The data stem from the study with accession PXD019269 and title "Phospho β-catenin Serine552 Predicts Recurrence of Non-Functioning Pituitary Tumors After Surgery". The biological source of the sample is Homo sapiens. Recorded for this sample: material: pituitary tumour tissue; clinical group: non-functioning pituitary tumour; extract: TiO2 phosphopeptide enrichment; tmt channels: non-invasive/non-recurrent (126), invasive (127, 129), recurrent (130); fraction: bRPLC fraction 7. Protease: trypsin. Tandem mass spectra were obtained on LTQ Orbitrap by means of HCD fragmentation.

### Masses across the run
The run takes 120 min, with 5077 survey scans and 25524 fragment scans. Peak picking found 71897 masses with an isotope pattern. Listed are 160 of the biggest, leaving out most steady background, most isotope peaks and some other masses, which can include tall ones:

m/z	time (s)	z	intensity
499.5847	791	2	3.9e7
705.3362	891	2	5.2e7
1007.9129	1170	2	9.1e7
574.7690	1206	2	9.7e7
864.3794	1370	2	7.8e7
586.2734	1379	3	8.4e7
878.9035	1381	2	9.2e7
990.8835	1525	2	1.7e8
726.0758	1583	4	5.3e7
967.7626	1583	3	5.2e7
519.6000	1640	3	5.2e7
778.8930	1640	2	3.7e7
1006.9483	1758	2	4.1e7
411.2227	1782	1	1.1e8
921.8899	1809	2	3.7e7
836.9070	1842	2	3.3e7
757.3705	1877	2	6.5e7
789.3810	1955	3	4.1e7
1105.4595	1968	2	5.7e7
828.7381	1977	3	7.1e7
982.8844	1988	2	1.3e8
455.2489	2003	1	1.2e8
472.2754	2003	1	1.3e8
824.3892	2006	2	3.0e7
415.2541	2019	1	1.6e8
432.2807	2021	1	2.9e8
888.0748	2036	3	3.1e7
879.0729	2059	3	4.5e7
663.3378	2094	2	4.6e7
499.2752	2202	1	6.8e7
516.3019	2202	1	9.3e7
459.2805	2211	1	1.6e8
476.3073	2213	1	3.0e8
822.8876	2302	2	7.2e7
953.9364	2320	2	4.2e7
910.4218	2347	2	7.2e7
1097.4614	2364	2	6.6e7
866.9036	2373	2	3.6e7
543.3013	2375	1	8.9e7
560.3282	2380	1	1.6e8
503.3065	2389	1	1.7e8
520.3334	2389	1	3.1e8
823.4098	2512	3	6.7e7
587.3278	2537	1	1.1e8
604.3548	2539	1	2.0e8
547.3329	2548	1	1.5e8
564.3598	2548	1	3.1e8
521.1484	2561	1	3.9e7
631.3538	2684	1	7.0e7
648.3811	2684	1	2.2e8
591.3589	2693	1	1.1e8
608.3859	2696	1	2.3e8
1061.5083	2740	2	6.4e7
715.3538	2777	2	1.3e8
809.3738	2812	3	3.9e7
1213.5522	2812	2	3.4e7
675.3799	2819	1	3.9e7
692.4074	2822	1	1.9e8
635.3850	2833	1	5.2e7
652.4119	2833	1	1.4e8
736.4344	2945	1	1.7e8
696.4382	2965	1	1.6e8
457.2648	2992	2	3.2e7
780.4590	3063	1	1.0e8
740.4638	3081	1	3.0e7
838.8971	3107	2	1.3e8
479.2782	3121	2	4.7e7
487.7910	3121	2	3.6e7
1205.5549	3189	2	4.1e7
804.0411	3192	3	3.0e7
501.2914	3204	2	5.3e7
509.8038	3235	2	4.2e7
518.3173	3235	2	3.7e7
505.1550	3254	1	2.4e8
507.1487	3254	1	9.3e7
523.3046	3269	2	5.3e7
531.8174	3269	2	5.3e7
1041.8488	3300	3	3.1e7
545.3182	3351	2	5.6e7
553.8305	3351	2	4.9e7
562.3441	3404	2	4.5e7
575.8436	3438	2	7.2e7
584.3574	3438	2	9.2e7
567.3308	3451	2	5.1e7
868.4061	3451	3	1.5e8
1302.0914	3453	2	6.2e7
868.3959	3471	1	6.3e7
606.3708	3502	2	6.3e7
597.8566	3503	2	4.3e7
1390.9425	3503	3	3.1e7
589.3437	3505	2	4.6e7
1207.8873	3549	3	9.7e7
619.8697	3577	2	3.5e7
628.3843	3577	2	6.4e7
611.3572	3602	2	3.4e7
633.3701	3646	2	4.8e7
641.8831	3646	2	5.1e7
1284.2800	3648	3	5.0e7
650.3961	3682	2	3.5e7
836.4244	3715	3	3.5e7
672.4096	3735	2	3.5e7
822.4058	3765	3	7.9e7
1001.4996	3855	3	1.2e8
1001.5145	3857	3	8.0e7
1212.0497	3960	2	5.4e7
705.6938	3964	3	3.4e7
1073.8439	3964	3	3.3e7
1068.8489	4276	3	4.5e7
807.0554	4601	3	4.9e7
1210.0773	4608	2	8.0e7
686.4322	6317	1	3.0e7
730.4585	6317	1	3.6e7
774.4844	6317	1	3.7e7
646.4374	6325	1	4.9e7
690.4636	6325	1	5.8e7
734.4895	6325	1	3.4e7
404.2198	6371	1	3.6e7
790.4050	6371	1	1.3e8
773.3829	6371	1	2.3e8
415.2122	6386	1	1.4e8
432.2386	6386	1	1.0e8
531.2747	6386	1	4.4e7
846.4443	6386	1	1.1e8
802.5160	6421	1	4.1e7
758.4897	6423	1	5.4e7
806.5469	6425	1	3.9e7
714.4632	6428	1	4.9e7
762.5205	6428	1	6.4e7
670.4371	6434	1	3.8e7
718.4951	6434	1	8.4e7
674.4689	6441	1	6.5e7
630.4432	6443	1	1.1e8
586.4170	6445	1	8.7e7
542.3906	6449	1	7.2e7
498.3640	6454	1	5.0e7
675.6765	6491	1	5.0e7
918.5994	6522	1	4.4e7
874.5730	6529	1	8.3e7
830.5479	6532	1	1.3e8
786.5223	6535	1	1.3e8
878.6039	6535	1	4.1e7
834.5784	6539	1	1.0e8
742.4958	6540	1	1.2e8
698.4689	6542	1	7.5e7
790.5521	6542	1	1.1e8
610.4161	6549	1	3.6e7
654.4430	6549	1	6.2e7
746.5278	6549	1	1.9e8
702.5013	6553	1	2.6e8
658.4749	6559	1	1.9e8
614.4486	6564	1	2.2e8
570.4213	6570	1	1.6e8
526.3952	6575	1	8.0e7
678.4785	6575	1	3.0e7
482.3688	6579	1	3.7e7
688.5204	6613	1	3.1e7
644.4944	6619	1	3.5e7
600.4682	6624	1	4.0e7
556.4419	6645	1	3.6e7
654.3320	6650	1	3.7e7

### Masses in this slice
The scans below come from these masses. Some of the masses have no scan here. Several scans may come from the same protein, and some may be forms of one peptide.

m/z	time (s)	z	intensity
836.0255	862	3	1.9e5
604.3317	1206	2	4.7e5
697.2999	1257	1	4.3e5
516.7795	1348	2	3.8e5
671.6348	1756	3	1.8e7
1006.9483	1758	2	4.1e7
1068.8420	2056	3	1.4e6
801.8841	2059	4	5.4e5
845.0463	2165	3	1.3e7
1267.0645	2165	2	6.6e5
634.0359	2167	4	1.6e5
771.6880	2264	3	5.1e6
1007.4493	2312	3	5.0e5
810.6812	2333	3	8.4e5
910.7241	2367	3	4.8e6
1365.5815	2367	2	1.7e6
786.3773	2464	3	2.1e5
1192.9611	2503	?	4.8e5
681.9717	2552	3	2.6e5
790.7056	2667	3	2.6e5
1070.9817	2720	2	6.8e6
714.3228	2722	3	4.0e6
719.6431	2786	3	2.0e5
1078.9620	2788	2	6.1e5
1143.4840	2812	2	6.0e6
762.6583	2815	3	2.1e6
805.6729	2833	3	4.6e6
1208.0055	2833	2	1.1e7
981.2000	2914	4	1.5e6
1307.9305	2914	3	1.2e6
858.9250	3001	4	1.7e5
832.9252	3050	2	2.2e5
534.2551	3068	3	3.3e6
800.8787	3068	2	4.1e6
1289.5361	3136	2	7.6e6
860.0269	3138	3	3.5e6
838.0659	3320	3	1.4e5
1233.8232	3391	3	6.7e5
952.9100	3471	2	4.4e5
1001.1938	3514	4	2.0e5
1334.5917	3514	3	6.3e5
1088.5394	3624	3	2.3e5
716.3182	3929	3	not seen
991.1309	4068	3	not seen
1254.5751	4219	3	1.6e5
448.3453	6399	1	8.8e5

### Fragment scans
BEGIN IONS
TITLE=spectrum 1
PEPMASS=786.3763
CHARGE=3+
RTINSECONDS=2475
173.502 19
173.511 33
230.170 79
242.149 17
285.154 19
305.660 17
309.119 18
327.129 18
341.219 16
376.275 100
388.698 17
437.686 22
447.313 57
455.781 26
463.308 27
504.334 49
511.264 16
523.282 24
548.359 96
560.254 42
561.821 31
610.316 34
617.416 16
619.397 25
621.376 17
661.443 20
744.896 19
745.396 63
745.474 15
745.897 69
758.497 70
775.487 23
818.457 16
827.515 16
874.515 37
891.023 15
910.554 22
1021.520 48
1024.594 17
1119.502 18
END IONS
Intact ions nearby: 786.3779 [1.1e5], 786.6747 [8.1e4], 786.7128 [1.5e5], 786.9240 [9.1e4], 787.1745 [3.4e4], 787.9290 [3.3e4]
Plausible peptides:
* (tmt)-SHSS(ph)PSLNPDTS(ph)PITAK(tmt) [35%]
* (tmt)-SHS(ph)SPSLNPDTS(ph)PITAK(tmt) [35%]
* (tmt)-S(ph)HSSPSLNPDTS(ph)PITAK(tmt) [25%]
Positional isomers that this scan does not fully resolve.
Annotated peaks (first sequence): {"whole tag": 230.170, "b4-98^2": 305.660, "NPD internal": 327.129, "y1": 376.275, "b6-18^2": 437.686, "y2": 447.313, "b8-98^2": 511.264, "b3-18": 523.282, "y3": 548.359, "b8^2": 560.254, "b4-98": 610.316, "y4": 661.443, "y5": 758.497, "y6-98": 827.515, "b8-98": 1021.520, "b8": 1119.502}

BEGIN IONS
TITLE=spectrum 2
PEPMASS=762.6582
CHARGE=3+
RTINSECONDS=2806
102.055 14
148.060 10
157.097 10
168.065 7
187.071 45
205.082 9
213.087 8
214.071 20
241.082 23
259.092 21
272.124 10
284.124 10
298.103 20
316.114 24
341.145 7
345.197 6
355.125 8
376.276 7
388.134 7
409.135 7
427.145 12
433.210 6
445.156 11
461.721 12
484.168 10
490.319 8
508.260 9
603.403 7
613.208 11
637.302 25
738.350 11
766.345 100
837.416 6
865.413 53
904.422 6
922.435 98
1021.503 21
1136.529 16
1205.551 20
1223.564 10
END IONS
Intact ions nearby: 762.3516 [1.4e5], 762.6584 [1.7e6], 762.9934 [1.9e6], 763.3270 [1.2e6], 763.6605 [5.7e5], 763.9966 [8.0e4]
Plausible peptides:
* (tmt)-DYEEVGVDSVEGEGEEEGE [99%]
Annotated peaks: {"imm. E": 102.055, "y1": 148.060, "VG internal": 157.097, "y2-18": 187.071, "y2": 205.082, "EE-18 internal": 241.082, "EE internal": 259.092, "GVD internal": 272.124, "y3-18": 316.114, "b1": 345.197, "EEE internal": 388.134, "y4-18": 445.156, "b2": 508.260, "b3": 637.302, "a4": 738.350, "b4": 766.345, "a5": 837.416, "b5": 865.413, "b6-18": 904.422, "b6": 922.435, "b7": 1021.503, "b8": 1136.529, "b9-18": 1205.551, "b9": 1223.564}

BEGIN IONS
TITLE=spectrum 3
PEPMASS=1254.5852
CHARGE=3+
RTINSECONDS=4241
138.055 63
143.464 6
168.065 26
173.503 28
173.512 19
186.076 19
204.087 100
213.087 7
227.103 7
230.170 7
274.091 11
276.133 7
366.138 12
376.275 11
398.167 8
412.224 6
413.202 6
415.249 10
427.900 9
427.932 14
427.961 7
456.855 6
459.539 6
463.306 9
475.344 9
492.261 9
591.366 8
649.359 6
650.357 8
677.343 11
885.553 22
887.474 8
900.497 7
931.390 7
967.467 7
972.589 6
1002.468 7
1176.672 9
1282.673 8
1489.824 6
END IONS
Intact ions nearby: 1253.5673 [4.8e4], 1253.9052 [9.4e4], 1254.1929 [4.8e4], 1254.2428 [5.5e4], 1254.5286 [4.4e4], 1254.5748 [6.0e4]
Plausible peptides:
* (tmt)-NAPPGGDEPLAETES(ph)ES(ph)EAELAGFSPVVDVK(tmt) selected as M+2 [45%]
* (tmt)-NAPPGGDEPLAET(ph)ESES(ph)EAELAGFSPVVDVK(tmt) selected as M+2 [20%]
* (tmt)-NAPPGGDEPLAET(ph)ES(ph)ESEAELAGFSPVVDVK(tmt) selected as M+2 [20%]
Positional isomers that this scan does not fully resolve.
Annotated peaks (first sequence): {"whole tag": 230.170, "y1": 376.275, "b2": 415.249, "y2": 475.344, "y6": 885.553, "b8": 967.467, "y7": 972.589, "y9": 1176.672, "y12": 1489.824}

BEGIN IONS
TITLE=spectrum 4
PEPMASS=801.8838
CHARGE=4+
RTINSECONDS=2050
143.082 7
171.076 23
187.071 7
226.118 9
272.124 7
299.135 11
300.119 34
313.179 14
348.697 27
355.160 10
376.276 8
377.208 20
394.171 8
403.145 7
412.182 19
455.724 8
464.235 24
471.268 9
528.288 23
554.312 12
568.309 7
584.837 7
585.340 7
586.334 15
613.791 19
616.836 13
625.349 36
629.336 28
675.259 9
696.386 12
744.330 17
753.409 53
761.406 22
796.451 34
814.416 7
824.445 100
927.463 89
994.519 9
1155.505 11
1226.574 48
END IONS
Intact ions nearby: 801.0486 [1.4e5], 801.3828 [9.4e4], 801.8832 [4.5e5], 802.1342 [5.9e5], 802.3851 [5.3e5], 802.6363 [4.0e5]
Plausible peptides:
* (tmt)-GPP(ox)GAAGAP(ox)GP(ox)QGFQGPAGEP(ox)GEP(ox)GQTGPAGAR [20%]
* (tmt)-GPP(ox)GAAGAP(ox)GPQGFQGP(ox)AGEP(ox)GEP(ox)GQTGPAGAR [20%]
* something else [60%]
Positional isomers that this scan does not fully resolve.
Annotated peaks (first sequence): {"AA internal": 143.082, "P(ox)G internal": 171.076, "GE internal": 187.071, "GPA internal": 226.118, "GP(ox)Q internal": 299.135, "GEP(ox) internal": 300.119, "AP(ox)GP(ox) internal": 355.160, "P(ox)GP(ox)Q internal": 412.182, "y10-17^2": 455.724, "y10^2": 464.235, "y5": 471.268, "y6": 528.288, "b4": 554.312, "y13^2": 613.791, "b5": 625.349, "y7": 629.336, "b6": 696.386, "b7": 753.409, "a8": 796.451, "y9": 814.416, "b8": 824.445, "y10": 927.463, "b10": 994.519, "y13": 1226.574}

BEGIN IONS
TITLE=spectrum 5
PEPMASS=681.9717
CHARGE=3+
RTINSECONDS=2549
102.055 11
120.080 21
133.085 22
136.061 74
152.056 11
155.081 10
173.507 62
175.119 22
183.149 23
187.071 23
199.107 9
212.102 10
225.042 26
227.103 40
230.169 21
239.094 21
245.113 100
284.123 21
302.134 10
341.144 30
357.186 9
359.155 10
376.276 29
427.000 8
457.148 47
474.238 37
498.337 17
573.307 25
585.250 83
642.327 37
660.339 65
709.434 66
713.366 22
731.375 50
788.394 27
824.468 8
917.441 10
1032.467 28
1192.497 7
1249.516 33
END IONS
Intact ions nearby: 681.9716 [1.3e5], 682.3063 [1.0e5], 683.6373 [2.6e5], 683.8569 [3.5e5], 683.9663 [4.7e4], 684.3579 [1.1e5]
Plausible peptides:
* (tmt)-EDVSAGEDC(cam)GPLPEGGPE [99%]
Annotated peaks: {"imm. E": 102.055, "GP internal": 155.081, "GE internal": 187.071, "GGP internal": 212.102, "y2-18": 227.103, "whole tag": 230.169, "y2": 245.113, "y3-18": 284.123, "y3": 302.134, "y4-18": 341.144, "y4": 359.155, "b2": 474.238, "b3": 573.307, "y6": 585.250, "b4-18": 642.327, "b4": 660.339, "b5-18": 713.366, "b5": 731.375, "b6": 788.394, "b7": 917.441, "b8": 1032.467, "b9": 1192.497, "b10": 1249.516}

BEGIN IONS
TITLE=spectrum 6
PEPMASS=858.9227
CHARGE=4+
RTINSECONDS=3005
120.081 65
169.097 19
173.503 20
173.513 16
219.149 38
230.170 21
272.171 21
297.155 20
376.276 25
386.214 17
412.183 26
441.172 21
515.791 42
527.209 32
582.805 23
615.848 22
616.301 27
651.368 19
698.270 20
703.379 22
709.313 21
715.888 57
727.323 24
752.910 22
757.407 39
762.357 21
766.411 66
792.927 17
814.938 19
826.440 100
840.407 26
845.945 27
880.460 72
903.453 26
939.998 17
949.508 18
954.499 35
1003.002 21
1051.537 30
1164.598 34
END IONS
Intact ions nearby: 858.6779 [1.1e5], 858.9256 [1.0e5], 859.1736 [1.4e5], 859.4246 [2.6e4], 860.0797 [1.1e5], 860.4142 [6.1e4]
Plausible peptides:
* (tmt)-AC(cam)K(tmt)PDLSAETPMFPGN(deam)GDEQPLTENPR selected as M+2 [85%]
* something else [15%]
Annotated peaks: {"imm. F": 120.081, "whole tag": 230.170, "y2": 272.171, "y3": 386.214, "b5^2": 515.791, "b7^2": 615.848, "y5": 616.301, "b8^2": 651.368, "b9^2": 715.888, "b10-18^2": 757.407, "b10^2": 766.411, "b11^2": 814.938, "y7": 826.440, "b12^2": 880.460, "y8": 954.499}

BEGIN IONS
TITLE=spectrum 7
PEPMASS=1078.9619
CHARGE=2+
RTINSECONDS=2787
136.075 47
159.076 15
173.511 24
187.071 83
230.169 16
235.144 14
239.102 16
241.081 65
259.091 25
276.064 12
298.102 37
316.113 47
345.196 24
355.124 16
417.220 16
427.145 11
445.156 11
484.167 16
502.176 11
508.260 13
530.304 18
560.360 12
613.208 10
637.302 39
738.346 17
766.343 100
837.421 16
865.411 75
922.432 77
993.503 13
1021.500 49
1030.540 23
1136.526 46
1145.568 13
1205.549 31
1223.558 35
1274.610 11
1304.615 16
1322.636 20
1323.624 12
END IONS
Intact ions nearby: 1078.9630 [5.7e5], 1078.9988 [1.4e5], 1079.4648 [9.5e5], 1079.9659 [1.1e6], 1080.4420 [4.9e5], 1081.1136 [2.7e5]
Relative to scan 2, the neutral mass is about 129.04 Da lighter. Recurring here: that scan's b2, b3, b4, b5, b6, b7, b8 and b9.
Plausible peptides:
* (tmt)-DYEEVGVDSVEGEGEEEG [99%]
Annotated peaks: {"imm. Y": 136.075, "y2-18": 187.071, "whole tag": 230.169, "EE-18 internal": 241.081, "EE internal": 259.091, "y3-18": 316.113, "b1": 345.196, "y4-18": 445.156, "y5-18": 502.176, "b2": 508.260, "b3": 637.302, "a4": 738.346, "b4": 766.343, "a5": 837.421, "b5": 865.411, "b6": 922.432, "a7": 993.503, "b7": 1021.500, "b8": 1136.526, "b9-18": 1205.549, "b9": 1223.558, "b10-18": 1304.615, "b10": 1322.636}

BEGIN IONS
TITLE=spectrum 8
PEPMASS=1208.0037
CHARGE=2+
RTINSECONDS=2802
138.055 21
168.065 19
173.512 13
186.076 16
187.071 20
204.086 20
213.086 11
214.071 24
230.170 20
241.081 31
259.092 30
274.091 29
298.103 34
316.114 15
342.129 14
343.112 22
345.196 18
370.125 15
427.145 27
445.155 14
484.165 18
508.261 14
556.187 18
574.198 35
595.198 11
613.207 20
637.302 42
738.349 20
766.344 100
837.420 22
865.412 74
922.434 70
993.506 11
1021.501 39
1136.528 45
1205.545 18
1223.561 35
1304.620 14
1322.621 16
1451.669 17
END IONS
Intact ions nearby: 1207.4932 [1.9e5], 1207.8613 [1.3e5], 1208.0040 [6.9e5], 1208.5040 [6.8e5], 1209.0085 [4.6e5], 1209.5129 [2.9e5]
Compared with scan 2, this peptide measures about 129.04 Da heavier. Shared peaks include that scan's b2, b3, b4, b5, b6, b7, b8 and b9.
Plausible peptides:
* (tmt)-DYEEVGVDSVEGEGEEEGEE [99%]
Annotated peaks: {"EG internal": 187.071, "whole tag": 230.170, "y2-18": 259.092, "y3-18": 316.114, "b1": 345.196, "y4-18": 445.155, "b2": 508.261, "y5-18": 574.198, "b3": 637.302, "a4": 738.349, "b4": 766.344, "a5": 837.420, "b5": 865.412, "b6": 922.434, "a7": 993.506, "b7": 1021.501, "b8": 1136.528, "b9-18": 1205.545, "b9": 1223.561, "b10-18": 1304.620, "b10": 1322.621, "b11": 1451.669}

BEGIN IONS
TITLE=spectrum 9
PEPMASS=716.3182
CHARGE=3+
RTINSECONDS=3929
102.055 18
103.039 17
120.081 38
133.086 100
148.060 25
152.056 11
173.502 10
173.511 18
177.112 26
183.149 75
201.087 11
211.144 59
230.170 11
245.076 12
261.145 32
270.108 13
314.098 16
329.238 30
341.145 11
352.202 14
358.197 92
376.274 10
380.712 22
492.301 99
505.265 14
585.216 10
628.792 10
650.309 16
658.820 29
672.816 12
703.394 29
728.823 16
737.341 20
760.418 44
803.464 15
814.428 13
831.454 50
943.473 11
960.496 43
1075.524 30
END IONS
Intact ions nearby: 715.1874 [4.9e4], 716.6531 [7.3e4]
Plausible peptides:
* (tmt)-VYPNGAEDES(ph)AEAFPLE [99%]
Annotated peaks: {"imm. E": 102.055, "imm. F": 120.081, "y1": 148.060, "PL-28 internal": 183.149, "AE internal": 201.087, "PL internal": 211.144, "whole tag": 230.170, "ED internal": 245.076, "y2": 261.145, "b1": 329.238, "y3": 358.197, "b2": 492.301, "y4": 505.265, "b4": 703.394, "b5": 760.418, "a6": 803.464, "b6-17": 814.428, "b6": 831.454, "b7-17": 943.473, "b7": 960.496, "b8": 1075.524}

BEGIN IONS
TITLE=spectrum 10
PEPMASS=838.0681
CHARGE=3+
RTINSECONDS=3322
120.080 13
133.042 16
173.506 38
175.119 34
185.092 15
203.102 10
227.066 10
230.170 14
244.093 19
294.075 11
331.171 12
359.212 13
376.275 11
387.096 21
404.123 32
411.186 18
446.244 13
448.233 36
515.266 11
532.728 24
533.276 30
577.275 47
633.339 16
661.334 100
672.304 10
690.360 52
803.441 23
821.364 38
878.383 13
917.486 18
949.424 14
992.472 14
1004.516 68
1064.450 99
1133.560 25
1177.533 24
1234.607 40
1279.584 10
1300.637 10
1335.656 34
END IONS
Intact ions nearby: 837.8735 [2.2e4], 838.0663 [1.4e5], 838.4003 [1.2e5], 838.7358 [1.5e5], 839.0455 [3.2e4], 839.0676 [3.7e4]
Plausible peptides:
* (tmt)-ESSQC(cam)QDLTTESNLLEC(cam)IR [99%]
Annotated peaks: {"imm. C(cam)": 133.042, "y1": 175.119, "TT-18 internal": 185.092, "TT internal": 203.102, "whole tag": 230.170, "QD internal": 244.093, "b1": 359.212, "C(cam)QD internal": 404.123, "b2": 446.244, "y3": 448.233, "b3-18": 515.266, "b3": 533.276, "y4": 577.275, "a4": 633.339, "b4": 661.334, "y5": 690.360, "y6": 803.441, "b5": 821.364, "y7": 917.486, "b6": 949.424, "y8": 1004.516, "b7": 1064.450, "y9": 1133.560, "b8": 1177.533, "y10": 1234.607, "y11": 1335.656}

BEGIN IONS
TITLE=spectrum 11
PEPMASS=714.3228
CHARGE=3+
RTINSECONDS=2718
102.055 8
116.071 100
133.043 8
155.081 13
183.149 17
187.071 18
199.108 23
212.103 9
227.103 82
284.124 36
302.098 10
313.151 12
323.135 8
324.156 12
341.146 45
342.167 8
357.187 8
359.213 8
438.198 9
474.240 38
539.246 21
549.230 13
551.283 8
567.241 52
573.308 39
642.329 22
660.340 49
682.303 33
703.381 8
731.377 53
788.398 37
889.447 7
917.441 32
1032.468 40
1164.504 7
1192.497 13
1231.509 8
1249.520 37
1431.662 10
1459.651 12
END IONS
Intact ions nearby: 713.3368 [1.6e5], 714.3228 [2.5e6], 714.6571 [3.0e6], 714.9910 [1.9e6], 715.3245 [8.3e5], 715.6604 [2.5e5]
Against scan 5, this peptide measures about 97.05 Da heavier. Recurring here: scan 5's b3, b4, b5, b6, b7, b8, b9 and b10. Moved by the same mass: that scan's y2 to 342.167 (y3 here), y6 to 682.303 (y7 here).
Plausible peptides:
* (tmt)-EDVSAGEDC(cam)GPLPEGGPEP [99%]
Annotated peaks: {"imm. E": 102.055, "y1": 116.071, "imm. C(cam)": 133.043, "GP internal": 155.081, "GE internal": 187.071, "GGP internal": 212.103, "y2-18": 227.103, "PEG internal": 284.124, "GED internal": 302.098, "y3-18": 324.156, "PEGG internal": 341.146, "y3": 342.167, "b1": 359.213, "y5-18": 438.198, "b2": 474.240, "PLPEGG internal": 551.283, "y6-18": 567.241, "b3": 573.308, "b4-18": 642.329, "b4": 660.340, "y7": 682.303, "a5": 703.381, "b5": 731.377, "b6": 788.398, "a7": 889.447, "b7": 917.441, "b8": 1032.468, "a9": 1164.504, "b9": 1192.497, "b10-18": 1231.509, "b10": 1249.520, "a12": 1431.662, "b12": 1459.651}

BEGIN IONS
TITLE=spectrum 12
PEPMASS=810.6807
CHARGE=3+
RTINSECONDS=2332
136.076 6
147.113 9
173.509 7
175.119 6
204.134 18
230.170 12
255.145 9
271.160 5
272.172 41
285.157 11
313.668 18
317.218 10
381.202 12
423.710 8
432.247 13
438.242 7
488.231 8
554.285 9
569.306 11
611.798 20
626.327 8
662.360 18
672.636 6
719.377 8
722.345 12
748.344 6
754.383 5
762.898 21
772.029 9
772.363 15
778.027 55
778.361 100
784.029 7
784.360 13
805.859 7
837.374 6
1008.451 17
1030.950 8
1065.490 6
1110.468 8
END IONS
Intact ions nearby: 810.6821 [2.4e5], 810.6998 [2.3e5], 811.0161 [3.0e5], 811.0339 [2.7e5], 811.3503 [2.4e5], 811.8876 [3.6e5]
Plausible peptides:
* (tmt)-LSSSDRYS(ph)DASDDSFSEPR [90%]
Annotated peaks: {"imm. Y": 136.076, "y1": 175.119, "whole tag": 230.170, "y2-17": 255.145, "y2": 272.172, "b6^2": 438.242, "b8-98^2": 554.285, "b9-98^2": 611.798, "b5": 719.377, "y6": 722.345, "b12-98^2": 748.344, "precursor-98^3": 778.027, "precursor-98^3+i": 778.361, "b13-98^2": 805.859, "y7": 837.374, "b17-98^2": 1030.950, "y10": 1110.468}

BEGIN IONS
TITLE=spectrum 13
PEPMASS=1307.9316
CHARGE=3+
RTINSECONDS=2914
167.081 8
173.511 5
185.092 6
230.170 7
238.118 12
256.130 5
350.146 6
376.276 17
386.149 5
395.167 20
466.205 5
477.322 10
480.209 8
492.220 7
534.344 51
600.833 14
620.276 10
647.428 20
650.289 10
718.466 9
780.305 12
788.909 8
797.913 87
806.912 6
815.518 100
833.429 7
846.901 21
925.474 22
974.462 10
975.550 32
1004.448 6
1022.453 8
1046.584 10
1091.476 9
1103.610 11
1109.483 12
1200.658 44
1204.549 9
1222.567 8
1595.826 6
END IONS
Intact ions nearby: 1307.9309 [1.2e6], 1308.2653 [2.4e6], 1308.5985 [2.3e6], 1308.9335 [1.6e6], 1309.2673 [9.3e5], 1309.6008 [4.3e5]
Plausible peptides:
* (ac)-AEPSAATQSHSISSSSFGAEPSAPGGGGS(ph)PGAC(cam)PALGTK(tmt) [90%]
Annotated peaks: {"PS-18 internal": 167.081, "PS internal": 185.092, "whole tag": 230.170, "PSA-18 internal": 238.118, "PSA internal": 256.130, "y1": 376.276, "PGAC(cam) internal": 386.149, "y2": 477.322, "b5-18": 480.209, "y3": 534.344, "y10^2": 600.833, "y4": 647.428, "y5": 718.466, "y16-98^2": 797.913, "y6": 815.518, "y17-98^2": 833.429, "y16^2": 846.901, "y19-98^2": 925.474, "y19^2": 974.462, "y7": 975.550, "b10-18": 1004.448, "b10": 1022.453, "y8": 1046.584, "b11-18": 1091.476, "y9": 1103.610, "b11": 1109.483, "y10": 1200.658, "b12-18": 1204.549, "b12": 1222.567}

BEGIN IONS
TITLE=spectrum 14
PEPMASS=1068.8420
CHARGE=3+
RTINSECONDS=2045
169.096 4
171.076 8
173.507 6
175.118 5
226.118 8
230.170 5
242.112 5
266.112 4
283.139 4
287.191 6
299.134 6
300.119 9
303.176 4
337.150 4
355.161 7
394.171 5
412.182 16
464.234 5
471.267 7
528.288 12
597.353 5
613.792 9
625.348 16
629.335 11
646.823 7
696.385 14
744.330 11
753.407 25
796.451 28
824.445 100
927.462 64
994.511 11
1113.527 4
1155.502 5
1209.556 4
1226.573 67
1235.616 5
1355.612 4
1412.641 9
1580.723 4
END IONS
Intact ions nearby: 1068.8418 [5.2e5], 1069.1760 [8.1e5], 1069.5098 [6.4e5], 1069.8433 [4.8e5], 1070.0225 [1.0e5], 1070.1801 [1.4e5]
Plausible peptides:
* (tmt)-GPP(ox)GAAGAP(ox)GP(ox)QGFQGPAGEP(ox)GEP(ox)GQTGPAGAR [65%]
* something else [35%]
Annotated peaks: {"PA internal": 169.096, "P(ox)G internal": 171.076, "y1": 175.118, "GPA internal": 226.118, "whole tag": 230.170, "P(ox)Q internal": 242.112, "QGP internal": 283.139, "b1": 287.191, "GP(ox)Q internal": 299.134, "GEP(ox) internal": 300.119, "y3": 303.176, "AP(ox)GP(ox) internal": 355.161, "P(ox)GP(ox)Q internal": 412.182, "y10^2": 464.234, "y5": 471.267, "y6": 528.288, "a5": 597.353, "y13^2": 613.792, "b5": 625.348, "y7": 629.335, "b6": 696.385, "b7": 753.407, "a8": 796.451, "b8": 824.445, "y10": 927.462, "b10": 994.511, "y12": 1113.527, "y13-17": 1209.556, "y13": 1226.573, "b12": 1235.616, "y14": 1355.612, "y15": 1412.641, "y17": 1580.723}

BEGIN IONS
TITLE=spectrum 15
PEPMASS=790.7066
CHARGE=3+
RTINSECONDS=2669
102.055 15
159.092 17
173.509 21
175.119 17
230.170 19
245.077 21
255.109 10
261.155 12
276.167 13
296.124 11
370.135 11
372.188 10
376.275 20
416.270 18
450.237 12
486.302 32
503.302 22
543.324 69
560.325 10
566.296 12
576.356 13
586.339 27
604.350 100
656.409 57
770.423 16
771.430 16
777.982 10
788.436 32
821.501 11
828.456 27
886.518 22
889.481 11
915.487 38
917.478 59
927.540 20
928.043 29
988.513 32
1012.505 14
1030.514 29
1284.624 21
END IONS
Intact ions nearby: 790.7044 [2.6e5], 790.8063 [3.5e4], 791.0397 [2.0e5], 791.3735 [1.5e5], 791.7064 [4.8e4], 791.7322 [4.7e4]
Plausible peptides:
* (tmt)-SVSTPSEAGS(ph)QDSGDLGPLTR [99%]
Annotated peaks: {"imm. E": 102.055, "y1": 175.119, "whole tag": 230.170, "y2": 276.167, "b2": 416.270, "y4": 486.302, "b3": 503.302, "y5": 543.324, "a4": 576.356, "b4-18": 586.339, "b4": 604.350, "y6": 656.409, "b6-18": 770.423, "y7": 771.430, "b6": 788.436, "y8": 828.456, "a7": 889.481, "y9": 915.487, "b7": 917.478, "b8": 988.513, "y10-18": 1012.505, "y10": 1030.514, "y13-98": 1284.624}

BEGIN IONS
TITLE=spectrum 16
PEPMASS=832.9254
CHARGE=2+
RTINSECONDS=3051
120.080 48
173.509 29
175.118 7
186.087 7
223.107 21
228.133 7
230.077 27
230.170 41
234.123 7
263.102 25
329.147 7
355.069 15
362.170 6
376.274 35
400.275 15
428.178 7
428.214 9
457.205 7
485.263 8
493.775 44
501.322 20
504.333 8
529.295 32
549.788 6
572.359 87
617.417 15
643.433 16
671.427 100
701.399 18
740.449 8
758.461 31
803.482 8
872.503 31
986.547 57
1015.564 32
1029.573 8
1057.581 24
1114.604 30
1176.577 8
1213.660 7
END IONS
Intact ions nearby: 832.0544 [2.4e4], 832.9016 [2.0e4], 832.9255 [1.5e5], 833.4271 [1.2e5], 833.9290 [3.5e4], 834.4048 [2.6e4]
Plausible peptides:
* (tmt)-GLTAVSNNAGVDNFG [99%]
Annotated peaks: {"imm. F": 120.080, "NA internal": 186.087, "y2": 223.107, "AGV internal": 228.133, "DN internal": 230.077, "whole tag": 230.170, "VDN internal": 329.147, "b2": 400.275, "b3": 501.322, "b4": 572.359, "a5": 643.433, "b5": 671.427, "b6-18": 740.449, "b6": 758.461, "b7": 872.503, "b8": 986.547, "b9": 1057.581, "b10": 1114.604}

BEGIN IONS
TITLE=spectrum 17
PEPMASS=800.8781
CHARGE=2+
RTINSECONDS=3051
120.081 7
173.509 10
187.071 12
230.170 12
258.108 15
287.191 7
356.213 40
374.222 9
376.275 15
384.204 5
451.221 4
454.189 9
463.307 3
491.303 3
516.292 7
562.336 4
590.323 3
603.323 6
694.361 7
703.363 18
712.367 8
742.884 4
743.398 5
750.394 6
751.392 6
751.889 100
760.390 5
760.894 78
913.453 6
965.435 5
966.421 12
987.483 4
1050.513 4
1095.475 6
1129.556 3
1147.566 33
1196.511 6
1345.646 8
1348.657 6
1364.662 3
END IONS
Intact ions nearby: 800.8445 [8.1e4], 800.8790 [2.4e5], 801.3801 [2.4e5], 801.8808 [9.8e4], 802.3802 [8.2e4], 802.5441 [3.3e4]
Plausible peptides:
* (tmt)-GS(ph)PHYFSPFRP [99%]
Annotated peaks: {"imm. F": 120.081, "whole tag": 230.170, "b1": 287.191, "b2-98": 356.213, "b2": 454.189, "y4": 516.292, "b4-98": 590.323, "y5": 603.323, "b10-98^2": 694.361, "y6": 750.394, "precursor-98^2": 751.889, "y7": 913.453, "b7-98": 987.483, "y8": 1050.513, "y9-18": 1129.556, "y9": 1147.566}

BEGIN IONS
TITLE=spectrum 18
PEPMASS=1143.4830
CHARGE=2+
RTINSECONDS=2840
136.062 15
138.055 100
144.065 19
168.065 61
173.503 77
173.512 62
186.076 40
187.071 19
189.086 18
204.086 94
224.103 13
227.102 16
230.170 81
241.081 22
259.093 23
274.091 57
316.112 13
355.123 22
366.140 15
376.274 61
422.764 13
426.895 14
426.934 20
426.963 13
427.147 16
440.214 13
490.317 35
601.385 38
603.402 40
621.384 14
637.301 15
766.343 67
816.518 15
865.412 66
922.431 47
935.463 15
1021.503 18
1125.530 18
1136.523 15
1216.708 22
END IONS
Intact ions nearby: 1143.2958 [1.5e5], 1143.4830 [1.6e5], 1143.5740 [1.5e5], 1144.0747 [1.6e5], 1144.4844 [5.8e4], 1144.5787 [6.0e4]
Same neutral mass as scan 2, at another charge. Recurring here: scan 2's b3, b4, b5, b6, b7 and b8.
Plausible peptides:
* (tmt)-DYEEVGVDSVEGEGEEEGE [90%]
Annotated peaks: {"y2-18": 187.071, "whole tag": 230.170, "y3-18": 316.112, "b3": 637.301, "b4": 766.343, "b5": 865.412, "b6": 922.431, "b7": 1021.503, "b8": 1136.523}

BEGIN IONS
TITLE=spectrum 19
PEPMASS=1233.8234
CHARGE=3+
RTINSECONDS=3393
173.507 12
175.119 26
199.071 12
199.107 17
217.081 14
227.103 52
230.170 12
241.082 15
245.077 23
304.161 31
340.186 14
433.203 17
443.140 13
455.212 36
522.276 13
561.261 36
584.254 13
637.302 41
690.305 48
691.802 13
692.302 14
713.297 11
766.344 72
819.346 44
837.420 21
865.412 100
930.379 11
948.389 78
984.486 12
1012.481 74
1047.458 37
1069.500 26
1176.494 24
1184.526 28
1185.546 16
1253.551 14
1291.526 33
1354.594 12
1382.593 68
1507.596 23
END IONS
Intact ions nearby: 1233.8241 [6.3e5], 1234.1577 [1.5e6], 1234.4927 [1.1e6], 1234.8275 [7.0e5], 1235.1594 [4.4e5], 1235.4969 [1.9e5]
Plausible peptides:
* (tmt)-YEDEVFGDS(ph)EPELDEESEDEVEEEQEER [99%]
Annotated peaks: {"y1": 175.119, "ES-18 internal": 199.071, "EP-28 internal": 199.107, "ES internal": 217.081, "EP internal": 227.103, "whole tag": 230.170, "ED internal": 245.077, "y2": 304.161, "PEL internal": 340.186, "y3": 433.203, "PELD internal": 455.212, "b2": 522.276, "y4": 561.261, "PELDE internal": 584.254, "b3": 637.302, "y5": 690.305, "PELDEE internal": 713.297, "b4": 766.344, "y6": 819.346, "a5": 837.420, "b5": 865.412, "y7-18": 930.379, "y7": 948.389, "a6": 984.486, "b6": 1012.481, "y8": 1047.458, "b7": 1069.500, "y9": 1176.494, "b8": 1184.526, "b9-98": 1253.551, "y10": 1291.526, "b10-98": 1382.593, "y12": 1507.596}

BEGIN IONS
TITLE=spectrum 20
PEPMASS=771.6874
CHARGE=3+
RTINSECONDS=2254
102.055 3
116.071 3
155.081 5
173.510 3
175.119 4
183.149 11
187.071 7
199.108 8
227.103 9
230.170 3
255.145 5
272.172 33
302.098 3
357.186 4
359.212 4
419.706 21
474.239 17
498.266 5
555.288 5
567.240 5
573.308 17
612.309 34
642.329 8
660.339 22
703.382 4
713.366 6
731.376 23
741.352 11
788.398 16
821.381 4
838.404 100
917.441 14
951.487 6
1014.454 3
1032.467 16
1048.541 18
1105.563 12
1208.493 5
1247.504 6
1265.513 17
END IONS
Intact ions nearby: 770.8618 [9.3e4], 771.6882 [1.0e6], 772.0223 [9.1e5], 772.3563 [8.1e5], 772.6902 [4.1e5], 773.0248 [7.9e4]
Plausible peptides: no reliable match

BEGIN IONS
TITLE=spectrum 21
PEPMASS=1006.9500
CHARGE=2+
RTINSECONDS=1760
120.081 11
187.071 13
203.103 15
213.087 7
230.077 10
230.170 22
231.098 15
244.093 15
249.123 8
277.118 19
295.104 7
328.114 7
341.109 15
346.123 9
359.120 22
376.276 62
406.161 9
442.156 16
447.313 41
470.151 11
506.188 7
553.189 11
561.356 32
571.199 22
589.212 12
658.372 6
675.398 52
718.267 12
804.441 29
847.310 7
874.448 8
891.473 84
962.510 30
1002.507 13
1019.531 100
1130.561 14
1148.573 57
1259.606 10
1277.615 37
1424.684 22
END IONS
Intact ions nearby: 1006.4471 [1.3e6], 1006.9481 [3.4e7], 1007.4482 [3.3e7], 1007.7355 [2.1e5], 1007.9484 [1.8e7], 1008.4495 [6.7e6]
Plausible peptides:
* TEDGGEFEEGASENNAK(tmt) [99%]
Annotated peaks: {"imm. F": 120.081, "GE internal": 187.071, "a2": 203.103, "b2-18": 213.087, "DGG internal": 230.077, "whole tag": 230.170, "b2": 231.098, "EN internal": 244.093, "EF-28 internal": 249.123, "EF internal": 277.118, "b3-18": 328.114, "b3": 346.123, "EDGG internal": 359.120, "y1": 376.276, "EFE internal": 406.161, "b5-18": 442.156, "y2": 447.313, "y3": 561.356, "b6-18": 571.199, "b6": 589.212, "y4-17": 658.372, "y4": 675.398, "b7-18": 718.267, "y5": 804.441, "b8-18": 847.310, "y6-17": 874.448, "y6": 891.473, "y7": 962.510, "y8-17": 1002.507, "y8": 1019.531, "y9-18": 1130.561, "y9": 1148.573, "y10-18": 1259.606, "y10": 1277.615, "y11": 1424.684}

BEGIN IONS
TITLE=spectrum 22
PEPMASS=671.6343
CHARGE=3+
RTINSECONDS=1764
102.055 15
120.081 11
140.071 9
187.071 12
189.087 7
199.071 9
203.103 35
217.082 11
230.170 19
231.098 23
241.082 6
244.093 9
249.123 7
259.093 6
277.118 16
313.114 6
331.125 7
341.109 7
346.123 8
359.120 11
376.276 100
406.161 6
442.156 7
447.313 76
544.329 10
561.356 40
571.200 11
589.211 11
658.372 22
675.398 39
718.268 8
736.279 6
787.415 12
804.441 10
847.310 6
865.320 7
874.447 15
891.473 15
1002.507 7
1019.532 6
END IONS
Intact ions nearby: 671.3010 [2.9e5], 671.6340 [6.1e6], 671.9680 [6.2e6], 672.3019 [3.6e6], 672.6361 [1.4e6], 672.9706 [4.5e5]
The same neutral mass as scan 21, in a different charge state and at about the same time. The peaks in common include scan 21's b6, y1, y2, y3, y4, y5, y6 and y8.
Plausible peptides:
* TEDGGEFEEGASENNAK(tmt) [99%]
Annotated peaks: {"imm. E": 102.055, "imm. F": 120.081, "GE internal": 187.071, "SE-28 internal": 189.087, "SE-18 internal": 199.071, "a2": 203.103, "SE internal": 217.082, "whole tag": 230.170, "b2": 231.098, "EE-18 internal": 241.082, "EN internal": 244.093, "EF-28 internal": 249.123, "EE internal": 259.093, "EF internal": 277.118, "SEN-18 internal": 313.114, "SEN internal": 331.125, "b3": 346.123, "EDGG internal": 359.120, "y1": 376.276, "EFE internal": 406.161, "b5-18": 442.156, "y2": 447.313, "y3-17": 544.329, "y3": 561.356, "b6-18": 571.200, "b6": 589.211, "y4-17": 658.372, "y4": 675.398, "b7-18": 718.268, "b7": 736.279, "y5-17": 787.415, "y5": 804.441, "b8-18": 847.310, "b8": 865.320, "y6-17": 874.447, "y6": 891.473, "y8-17": 1002.507, "y8": 1019.532}

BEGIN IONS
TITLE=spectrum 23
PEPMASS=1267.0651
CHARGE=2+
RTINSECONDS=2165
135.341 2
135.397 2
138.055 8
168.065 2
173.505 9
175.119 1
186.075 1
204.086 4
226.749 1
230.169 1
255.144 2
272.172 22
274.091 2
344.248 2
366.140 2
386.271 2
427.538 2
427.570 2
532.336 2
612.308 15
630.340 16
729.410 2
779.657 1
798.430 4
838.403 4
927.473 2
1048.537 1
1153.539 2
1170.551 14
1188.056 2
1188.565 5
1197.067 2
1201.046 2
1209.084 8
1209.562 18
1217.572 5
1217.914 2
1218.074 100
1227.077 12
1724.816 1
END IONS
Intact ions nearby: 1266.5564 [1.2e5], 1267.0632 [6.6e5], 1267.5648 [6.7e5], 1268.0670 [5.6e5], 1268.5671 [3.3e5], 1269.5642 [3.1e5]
Plausible peptides:
* (tmt)-REDVS(ph)AGEDC(cam)GPLPEGGPEPR [99%]
Annotated peaks: {"y1": 175.119, "whole tag": 230.169, "y2-17": 255.144, "y2": 272.172, "b1": 386.271, "y6": 612.308, "b3": 630.340, "b4": 729.410, "b5-98": 798.430, "y8": 838.403, "y10": 1048.537, "b9-98": 1170.551, "precursor-98^2": 1218.074}

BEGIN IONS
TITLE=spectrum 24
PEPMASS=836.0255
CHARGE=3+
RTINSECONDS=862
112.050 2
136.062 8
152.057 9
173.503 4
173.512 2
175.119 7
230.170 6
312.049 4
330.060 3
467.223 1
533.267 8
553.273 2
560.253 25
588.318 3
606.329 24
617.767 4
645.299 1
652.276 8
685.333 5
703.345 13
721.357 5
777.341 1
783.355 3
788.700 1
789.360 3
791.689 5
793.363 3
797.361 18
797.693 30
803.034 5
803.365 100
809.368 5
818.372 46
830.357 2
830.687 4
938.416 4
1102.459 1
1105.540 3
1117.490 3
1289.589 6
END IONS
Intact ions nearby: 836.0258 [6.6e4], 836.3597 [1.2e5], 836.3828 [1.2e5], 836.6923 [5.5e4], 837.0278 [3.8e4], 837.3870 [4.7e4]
Plausible peptides:
* (tmt)-RQSSSSAGDS(ph)DGEREDSAAER [90%]
Annotated peaks: {"y1": 175.119, "whole tag": 230.170, "y8^2": 467.223, "y5": 533.267, "b9^2": 553.273, "y10^2": 560.253, "y11^2": 617.767, "b11-98^2": 645.299, "y12-98^2": 652.276, "y7": 777.341, "precursor-98^3": 803.365, "precursor-17^3": 830.357, "precursor-17^3+i": 830.687, "b16-98^2": 938.416, "b9": 1105.540, "b20-98^2": 1117.490, "b11-98": 1289.589}

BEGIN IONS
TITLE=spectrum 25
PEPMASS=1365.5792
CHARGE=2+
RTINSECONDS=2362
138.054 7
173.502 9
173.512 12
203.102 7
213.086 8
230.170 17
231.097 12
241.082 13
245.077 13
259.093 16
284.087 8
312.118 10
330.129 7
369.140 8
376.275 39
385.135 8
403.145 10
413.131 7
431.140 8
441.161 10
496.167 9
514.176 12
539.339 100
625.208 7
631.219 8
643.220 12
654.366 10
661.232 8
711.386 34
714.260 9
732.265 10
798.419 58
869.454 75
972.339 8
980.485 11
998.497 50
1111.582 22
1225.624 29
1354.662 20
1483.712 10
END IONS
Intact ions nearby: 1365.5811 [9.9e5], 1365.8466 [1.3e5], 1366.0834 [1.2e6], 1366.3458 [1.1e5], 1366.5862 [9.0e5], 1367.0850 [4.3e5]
Plausible peptides:
* TEGDEEAEEEQEENLEASGDYK(tmt) [99%]
Annotated peaks: {"a2": 203.102, "b2-18": 213.086, "whole tag": 230.170, "b2": 231.097, "EE-18 internal": 241.082, "DE internal": 245.077, "EE internal": 259.093, "EEA-18 internal": 312.118, "EEA internal": 330.129, "y1": 376.275, "b4-18": 385.135, "b4": 403.145, "EGDE internal": 431.140, "b5-18": 514.176, "y2": 539.339, "b6-18": 643.220, "y3": 654.366, "b6": 661.232, "y4": 711.386, "b7-18": 714.260, "b7": 732.265, "y5": 798.419, "y6": 869.454, "b9-18": 972.339, "y7-18": 980.485, "y7": 998.497, "y8": 1111.582, "y9": 1225.624, "y10": 1354.662, "y11": 1483.712}

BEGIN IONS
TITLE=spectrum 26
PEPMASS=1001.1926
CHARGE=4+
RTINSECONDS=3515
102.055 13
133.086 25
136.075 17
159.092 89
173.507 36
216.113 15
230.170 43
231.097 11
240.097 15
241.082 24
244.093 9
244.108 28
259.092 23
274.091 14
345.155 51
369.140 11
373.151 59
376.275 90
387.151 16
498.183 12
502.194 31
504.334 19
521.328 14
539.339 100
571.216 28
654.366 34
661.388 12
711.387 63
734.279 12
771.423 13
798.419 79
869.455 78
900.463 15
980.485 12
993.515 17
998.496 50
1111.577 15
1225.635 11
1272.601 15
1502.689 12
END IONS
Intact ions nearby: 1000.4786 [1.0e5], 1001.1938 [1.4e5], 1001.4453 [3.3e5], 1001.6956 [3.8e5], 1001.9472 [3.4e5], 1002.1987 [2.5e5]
Compared with scan 25, this peptide measures about 1271.60 Da heavier. The peaks in common include that scan's y2, y3, y4, y5, y6, y7, y8 and y9. Shifted by that mass: scan 25's b2 to 1502.689 (b10 here).
Plausible peptides:
* (ac)-SGWESYYK(tmt)TEGDEEAEEEQEENLEASGDYK(tmt) [90%]
Annotated peaks: {"a1": 102.055, "imm. Y": 136.075, "imm. W": 159.092, "GW-28 internal": 216.113, "whole tag": 230.170, "TE internal": 231.097, "EE-18 internal": 241.082, "EN internal": 244.093, "GW internal": 244.108, "EE internal": 259.092, "a3": 345.155, "EEQ-18 internal": 369.140, "b3": 373.151, "y1": 376.275, "EEQ internal": 387.151, "b4": 502.194, "y2-18": 521.328, "y2": 539.339, "b5-18": 571.216, "y3": 654.366, "y4": 711.387, "b6-18": 734.279, "SYYK(tmt) internal": 771.423, "y5": 798.419, "y6": 869.455, "y7-18": 980.485, "y7": 998.496, "y8": 1111.577, "y9": 1225.635, "b8": 1272.601, "b10": 1502.689}

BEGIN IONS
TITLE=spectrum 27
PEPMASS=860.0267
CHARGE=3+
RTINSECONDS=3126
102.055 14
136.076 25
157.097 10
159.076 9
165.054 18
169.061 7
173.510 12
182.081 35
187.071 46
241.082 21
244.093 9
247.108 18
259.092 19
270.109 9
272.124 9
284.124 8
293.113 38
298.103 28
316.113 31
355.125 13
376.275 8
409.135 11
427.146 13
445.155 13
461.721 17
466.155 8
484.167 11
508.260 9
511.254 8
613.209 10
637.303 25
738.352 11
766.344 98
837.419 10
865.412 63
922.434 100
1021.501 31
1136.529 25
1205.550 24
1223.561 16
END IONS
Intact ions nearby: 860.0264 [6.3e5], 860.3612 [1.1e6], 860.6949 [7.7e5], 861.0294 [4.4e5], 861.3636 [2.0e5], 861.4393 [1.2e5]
Relative to scan 8, the neutral mass is about 163.07 Da heavier. The peaks in common include that scan's b2, b3, b4, b5, b6, b7, b8 and b9.
Plausible peptides:
* (tmt)-DYEEVGVDSVEGEGEEEGEEY [90%]
Annotated peaks: {"imm. E": 102.055, "imm. Y": 136.076, "VG internal": 157.097, "EG-28 internal": 159.076, "EG-18 internal": 169.061, "y1": 182.081, "EG internal": 187.071, "EE-18 internal": 241.082, "GEG internal": 244.093, "EE internal": 259.092, "GVD internal": 272.124, "y2-18": 293.113, "EGE-18 internal": 298.103, "EGE internal": 316.113, "EGEE internal": 445.155, "b2": 508.260, "b3": 637.303, "a4": 738.352, "b4": 766.344, "a5": 837.419, "b5": 865.412, "b6": 922.434, "b7": 1021.501, "b8": 1136.529, "b9-18": 1205.550, "b9": 1223.561}

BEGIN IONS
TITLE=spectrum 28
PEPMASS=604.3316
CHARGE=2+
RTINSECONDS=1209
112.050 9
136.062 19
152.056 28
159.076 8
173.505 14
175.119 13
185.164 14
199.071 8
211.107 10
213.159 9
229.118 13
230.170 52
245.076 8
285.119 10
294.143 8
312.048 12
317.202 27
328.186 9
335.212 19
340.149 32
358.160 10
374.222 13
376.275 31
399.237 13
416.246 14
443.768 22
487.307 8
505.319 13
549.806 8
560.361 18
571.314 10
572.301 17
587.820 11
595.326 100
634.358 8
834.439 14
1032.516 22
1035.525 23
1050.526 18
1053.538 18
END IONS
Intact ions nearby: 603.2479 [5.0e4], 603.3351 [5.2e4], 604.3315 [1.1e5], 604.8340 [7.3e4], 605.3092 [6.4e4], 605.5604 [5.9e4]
Plausible peptides:
* (tmt)-GSAEEEK(tmt) [90%]
Annotated peaks: {"whole tag": 230.170, "b2": 374.222, "y1": 376.275, "y2-18": 487.307, "y2": 505.319, "precursor-18^2": 595.326, "y3": 634.358, "y5": 834.439}

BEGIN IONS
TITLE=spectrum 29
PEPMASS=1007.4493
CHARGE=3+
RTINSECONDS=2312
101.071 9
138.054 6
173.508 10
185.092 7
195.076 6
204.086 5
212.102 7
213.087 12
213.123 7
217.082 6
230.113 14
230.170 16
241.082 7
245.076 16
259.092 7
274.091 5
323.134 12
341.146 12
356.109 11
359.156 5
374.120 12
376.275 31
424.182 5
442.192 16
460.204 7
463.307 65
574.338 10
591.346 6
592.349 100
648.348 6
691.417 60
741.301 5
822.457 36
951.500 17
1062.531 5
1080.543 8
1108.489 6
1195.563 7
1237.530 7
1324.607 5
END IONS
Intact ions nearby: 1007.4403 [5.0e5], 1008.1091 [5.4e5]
Plausible peptides:
* ETQTPLATHQSEEDEEDEEMVESK(tmt) [90%]
Annotated peaks: {"imm. Q": 101.071, "TQ-18 internal": 212.102, "b2-18": 213.087, "SE internal": 217.082, "TQ internal": 230.113, "whole tag": 230.170, "EE-18 internal": 241.082, "ED internal": 245.076, "EE internal": 259.092, "b3-18": 341.146, "EED-18 internal": 356.109, "b3": 359.156, "EED internal": 374.120, "y1": 376.275, "b4-18": 442.192, "b4": 460.204, "y2": 463.307, "y3-18": 574.338, "y3": 592.349, "PLATHQ internal": 648.348, "y4": 691.417, "y5": 822.457, "y6": 951.500, "y7-18": 1062.531, "y7": 1080.543, "y8": 1195.563, "y9": 1324.607}

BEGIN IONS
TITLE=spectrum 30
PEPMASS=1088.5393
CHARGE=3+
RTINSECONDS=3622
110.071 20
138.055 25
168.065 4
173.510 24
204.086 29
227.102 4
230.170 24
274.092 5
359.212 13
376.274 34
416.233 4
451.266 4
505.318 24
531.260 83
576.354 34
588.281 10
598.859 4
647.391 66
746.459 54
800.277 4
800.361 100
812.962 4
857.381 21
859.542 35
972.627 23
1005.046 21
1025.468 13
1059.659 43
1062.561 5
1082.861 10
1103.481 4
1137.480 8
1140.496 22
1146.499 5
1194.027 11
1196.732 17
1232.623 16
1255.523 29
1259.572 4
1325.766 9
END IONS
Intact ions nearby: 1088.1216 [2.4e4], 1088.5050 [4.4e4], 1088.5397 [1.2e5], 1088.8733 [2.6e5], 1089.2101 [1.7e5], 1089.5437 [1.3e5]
Plausible peptides:
* (tmt)-EGDGPDGPADDGAGAQADLEHSLLVAAEK(tmt) [99%]
Annotated peaks: {"imm. H": 110.071, "whole tag": 230.170, "b1": 359.212, "y1": 376.274, "b2": 416.233, "HSLL internal": 451.266, "y2": 505.318, "b3": 531.260, "y3": 576.354, "b4": 588.281, "y9^2": 598.859, "y4": 647.391, "y5": 746.459, "b6": 800.361, "y13^2": 812.962, "b7": 857.381, "y6": 859.542, "y7": 972.627, "y18^2": 1005.046, "b9": 1025.468, "y8": 1059.659, "y19^2": 1062.561, "precursor-17^3": 1082.861, "b22-18^2": 1137.480, "b10": 1140.496, "b22^2": 1146.499, "b23-18^2": 1194.027, "y23^2": 1232.623, "b11": 1255.523, "b24^2": 1259.572, "y10": 1325.766}

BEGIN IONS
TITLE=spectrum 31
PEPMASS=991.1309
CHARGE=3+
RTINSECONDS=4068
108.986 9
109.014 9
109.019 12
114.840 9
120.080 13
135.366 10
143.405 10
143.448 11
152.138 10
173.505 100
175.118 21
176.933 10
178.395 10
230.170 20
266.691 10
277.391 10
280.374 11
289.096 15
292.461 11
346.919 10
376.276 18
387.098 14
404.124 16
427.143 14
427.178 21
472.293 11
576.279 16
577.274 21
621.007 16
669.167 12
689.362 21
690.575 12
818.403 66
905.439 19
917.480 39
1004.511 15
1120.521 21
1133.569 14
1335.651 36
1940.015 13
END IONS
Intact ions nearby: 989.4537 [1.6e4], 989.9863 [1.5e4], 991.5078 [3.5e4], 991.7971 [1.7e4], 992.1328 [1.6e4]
Relative to scan 10, the neutral mass is about 459.19 Da heavier. Recurring here: scan 10's y1, y4, y7, y8, y9 and y11. Shifted by that mass: that scan's b1 to 818.403 (b4 here), b2 to 905.439 (b5 here), b4 to 1120.521 (b7 here).
Plausible peptides:
* (tmt)-WC(cam)LESSQC(cam)QDLTTESNLLEC(cam)IR [99%]
Annotated peaks: {"y1": 175.118, "whole tag": 230.170, "C(cam)QD internal": 404.124, "b2": 576.279, "y4": 577.274, "b3": 689.362, "b4": 818.403, "b5": 905.439, "y7": 917.480, "y8": 1004.511, "b7": 1120.521, "y9": 1133.569, "y11": 1335.651}

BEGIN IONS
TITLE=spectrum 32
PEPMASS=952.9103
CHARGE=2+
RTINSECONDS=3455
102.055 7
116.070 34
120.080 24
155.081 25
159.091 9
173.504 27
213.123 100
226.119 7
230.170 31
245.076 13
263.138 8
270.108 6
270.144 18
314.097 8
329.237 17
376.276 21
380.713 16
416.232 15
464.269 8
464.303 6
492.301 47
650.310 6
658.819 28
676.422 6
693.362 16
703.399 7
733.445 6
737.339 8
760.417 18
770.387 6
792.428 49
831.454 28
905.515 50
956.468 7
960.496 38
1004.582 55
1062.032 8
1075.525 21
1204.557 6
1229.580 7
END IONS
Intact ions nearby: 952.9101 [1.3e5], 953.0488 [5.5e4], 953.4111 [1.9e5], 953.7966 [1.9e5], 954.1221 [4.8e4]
Relative to scan 9, the neutral mass is about 242.13 Da lighter. Recurring here: that scan's b1, b2, b4, b5, b6, b7 and b8. Moved by the same mass: that scan's y3 to 116.070 (y1 here), y4 to 263.138 (y2 here).
Plausible peptides:
* (tmt)-VYPNGAEDES(ph)AEAFP [99%]
Annotated peaks: {"imm. E": 102.055, "y1": 116.070, "imm. F": 120.080, "whole tag": 230.170, "y2": 263.138, "b1": 329.237, "a2": 464.303, "b2": 492.301, "b4": 703.399, "b5": 760.417, "b6": 831.454, "b7": 960.496, "b8": 1075.525, "b9": 1204.557}

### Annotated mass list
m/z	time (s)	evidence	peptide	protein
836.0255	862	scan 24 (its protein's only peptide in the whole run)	(tmt)-RQSSSSAGDS(ph)DGEREDSAAER	NAA38 (rests on one peptide)
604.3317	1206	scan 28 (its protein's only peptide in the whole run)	(tmt)-GSAEEEK(tmt)	VIPAS39 (rests on one peptide)
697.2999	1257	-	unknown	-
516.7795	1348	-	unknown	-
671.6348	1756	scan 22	TEDGGEFEEGASENNAK(tmt)	HTATSF1
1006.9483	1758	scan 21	TEDGGEFEEGASENNAK(tmt)	HTATSF1
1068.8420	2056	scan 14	(tmt)-GPP(ox)GAAGAP(ox)GP(ox)QGFQGPAGEP(ox)GEP(ox)GQTGPAGAR (uncertain)	COL1A2, if the peptide is right
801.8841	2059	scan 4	(tmt)-GPP(ox)GAAGAP(ox)GP(ox)QGFQGPAGEP(ox)GEP(ox)GQTGPAGAR (only a guess)	COL1A2, if the peptide is right
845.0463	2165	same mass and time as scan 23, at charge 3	(tmt)-REDVS(ph)AGEDC(cam)GPLPEGGPEPR	POMC
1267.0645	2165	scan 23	(tmt)-REDVS(ph)AGEDC(cam)GPLPEGGPEPR	POMC
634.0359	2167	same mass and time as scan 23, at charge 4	(tmt)-REDVS(ph)AGEDC(cam)GPLPEGGPEPR	POMC
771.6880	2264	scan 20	unknown	-
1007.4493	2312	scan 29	ETQTPLATHQSEEDEEDEEMVESK(tmt)	DYNC1I1
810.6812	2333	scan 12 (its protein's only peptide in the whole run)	(tmt)-LSSSDRYS(ph)DASDDSFSEPR	CTPS2 (rests on one peptide)
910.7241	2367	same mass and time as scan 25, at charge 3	TEGDEEAEEEQEENLEASGDYK(tmt)	XRCC6
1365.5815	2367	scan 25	TEGDEEAEEEQEENLEASGDYK(tmt)	XRCC6
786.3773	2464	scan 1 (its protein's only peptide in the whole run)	(tmt)-SHSS(ph)PSLNPDTS(ph)PITAK(tmt) (site uncertain)	PSD3 (rests on one peptide)
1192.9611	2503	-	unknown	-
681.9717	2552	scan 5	(tmt)-EDVSAGEDC(cam)GPLPEGGPE	POMC
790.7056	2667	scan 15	(tmt)-SVSTPSEAGS(ph)QDSGDLGPLTR	DYNC1I1
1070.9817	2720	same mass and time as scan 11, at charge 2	(tmt)-EDVSAGEDC(cam)GPLPEGGPEP	POMC
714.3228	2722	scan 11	(tmt)-EDVSAGEDC(cam)GPLPEGGPEP	POMC
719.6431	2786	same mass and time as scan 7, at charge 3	(tmt)-DYEEVGVDSVEGEGEEEG	TUBA1A (or a close relative)
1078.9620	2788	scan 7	(tmt)-DYEEVGVDSVEGEGEEEG	TUBA1A (or a close relative)
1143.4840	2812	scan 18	(tmt)-DYEEVGVDSVEGEGEEEGE	TUBA1A (or a close relative)
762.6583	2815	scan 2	(tmt)-DYEEVGVDSVEGEGEEEGE	TUBA1A (or a close relative)
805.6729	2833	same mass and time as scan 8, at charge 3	(tmt)-DYEEVGVDSVEGEGEEEGEE	TUBA1A (or a close relative)
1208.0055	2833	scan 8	(tmt)-DYEEVGVDSVEGEGEEEGEE	TUBA1A (or a close relative)
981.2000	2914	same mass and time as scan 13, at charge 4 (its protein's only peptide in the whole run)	(ac)-AEPSAATQSHSISSSSFGAEPSAPGGGGS(ph)PGAC(cam)PALGTK(tmt)	RTN3 (rests on one peptide)
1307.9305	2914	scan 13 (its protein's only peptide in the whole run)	(ac)-AEPSAATQSHSISSSSFGAEPSAPGGGGS(ph)PGAC(cam)PALGTK(tmt)	RTN3 (rests on one peptide)
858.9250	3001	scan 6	(tmt)-AC(cam)K(tmt)PDLSAETPMFPGN(deam)GDEQPLTENPR selected as M+2	POMC
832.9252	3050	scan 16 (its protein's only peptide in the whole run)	(tmt)-GLTAVSNNAGVDNFG	OXCT1 (rests on one peptide)
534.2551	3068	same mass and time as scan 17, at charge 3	(tmt)-GS(ph)PHYFSPFRP	SRSF9
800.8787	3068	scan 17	(tmt)-GS(ph)PHYFSPFRP	SRSF9
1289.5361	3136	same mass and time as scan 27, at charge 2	(tmt)-DYEEVGVDSVEGEGEEEGEEY	TUBA1A (or a close relative)
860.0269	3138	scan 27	(tmt)-DYEEVGVDSVEGEGEEEGEEY	TUBA1A (or a close relative)
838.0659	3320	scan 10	(tmt)-ESSQC(cam)QDLTTESNLLEC(cam)IR	POMC
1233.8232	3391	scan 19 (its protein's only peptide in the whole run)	(tmt)-YEDEVFGDS(ph)EPELDEESEDEVEEEQEER	G3BP2 (rests on one peptide)
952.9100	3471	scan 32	(tmt)-VYPNGAEDES(ph)AEAFP	POMC
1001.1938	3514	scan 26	(ac)-SGWESYYK(tmt)TEGDEEAEEEQEENLEASGDYK(tmt)	XRCC6
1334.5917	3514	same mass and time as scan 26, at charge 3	(ac)-SGWESYYK(tmt)TEGDEEAEEEQEENLEASGDYK(tmt)	XRCC6
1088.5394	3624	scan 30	(tmt)-EGDGPDGPADDGAGAQADLEHSLLVAAEK(tmt)	POMC
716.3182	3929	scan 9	(tmt)-VYPNGAEDES(ph)AEAFPLE	POMC
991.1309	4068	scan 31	(tmt)-WC(cam)LESSQC(cam)QDLTTESNLLEC(cam)IR	POMC
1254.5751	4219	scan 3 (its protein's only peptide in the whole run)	(tmt)-NAPPGGDEPLAETES(ph)ES(ph)EAELAGFSPVVDVK(tmt) selected as M+2 (site uncertain)	RETREG2 (rests on one peptide)
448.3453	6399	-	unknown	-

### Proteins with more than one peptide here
- Scans 2, 7, 8, 18 and 27: 4 peptides of Tubulin alpha-1A chain (TUBA1A, Q71U36). These scans cover residues 431-451 of its 451 residues. Each could also come from a close relative.
- Scans 5, 6, 9, 10, 11, 23, 30, 31 and 32: 9 peptides of Pro-opiomelanocortin (POMC, P01189). These scans cover residues 27-75, 104-124, 159-175 and 187-215 of its 267 residues.
- Scans 15 and 29: 2 peptides of Cytoplasmic dynein 1 intermediate chain 1 (DYNC1I1, O14576). These scans cover residues 102-122 and 169-192 of its 645 residues.
- Scans 25 and 26: 2 peptides of X-ray repair cross-complementing protein 6 (XRCC6, P12956). These scans cover residues 2-31 of its 609 residues.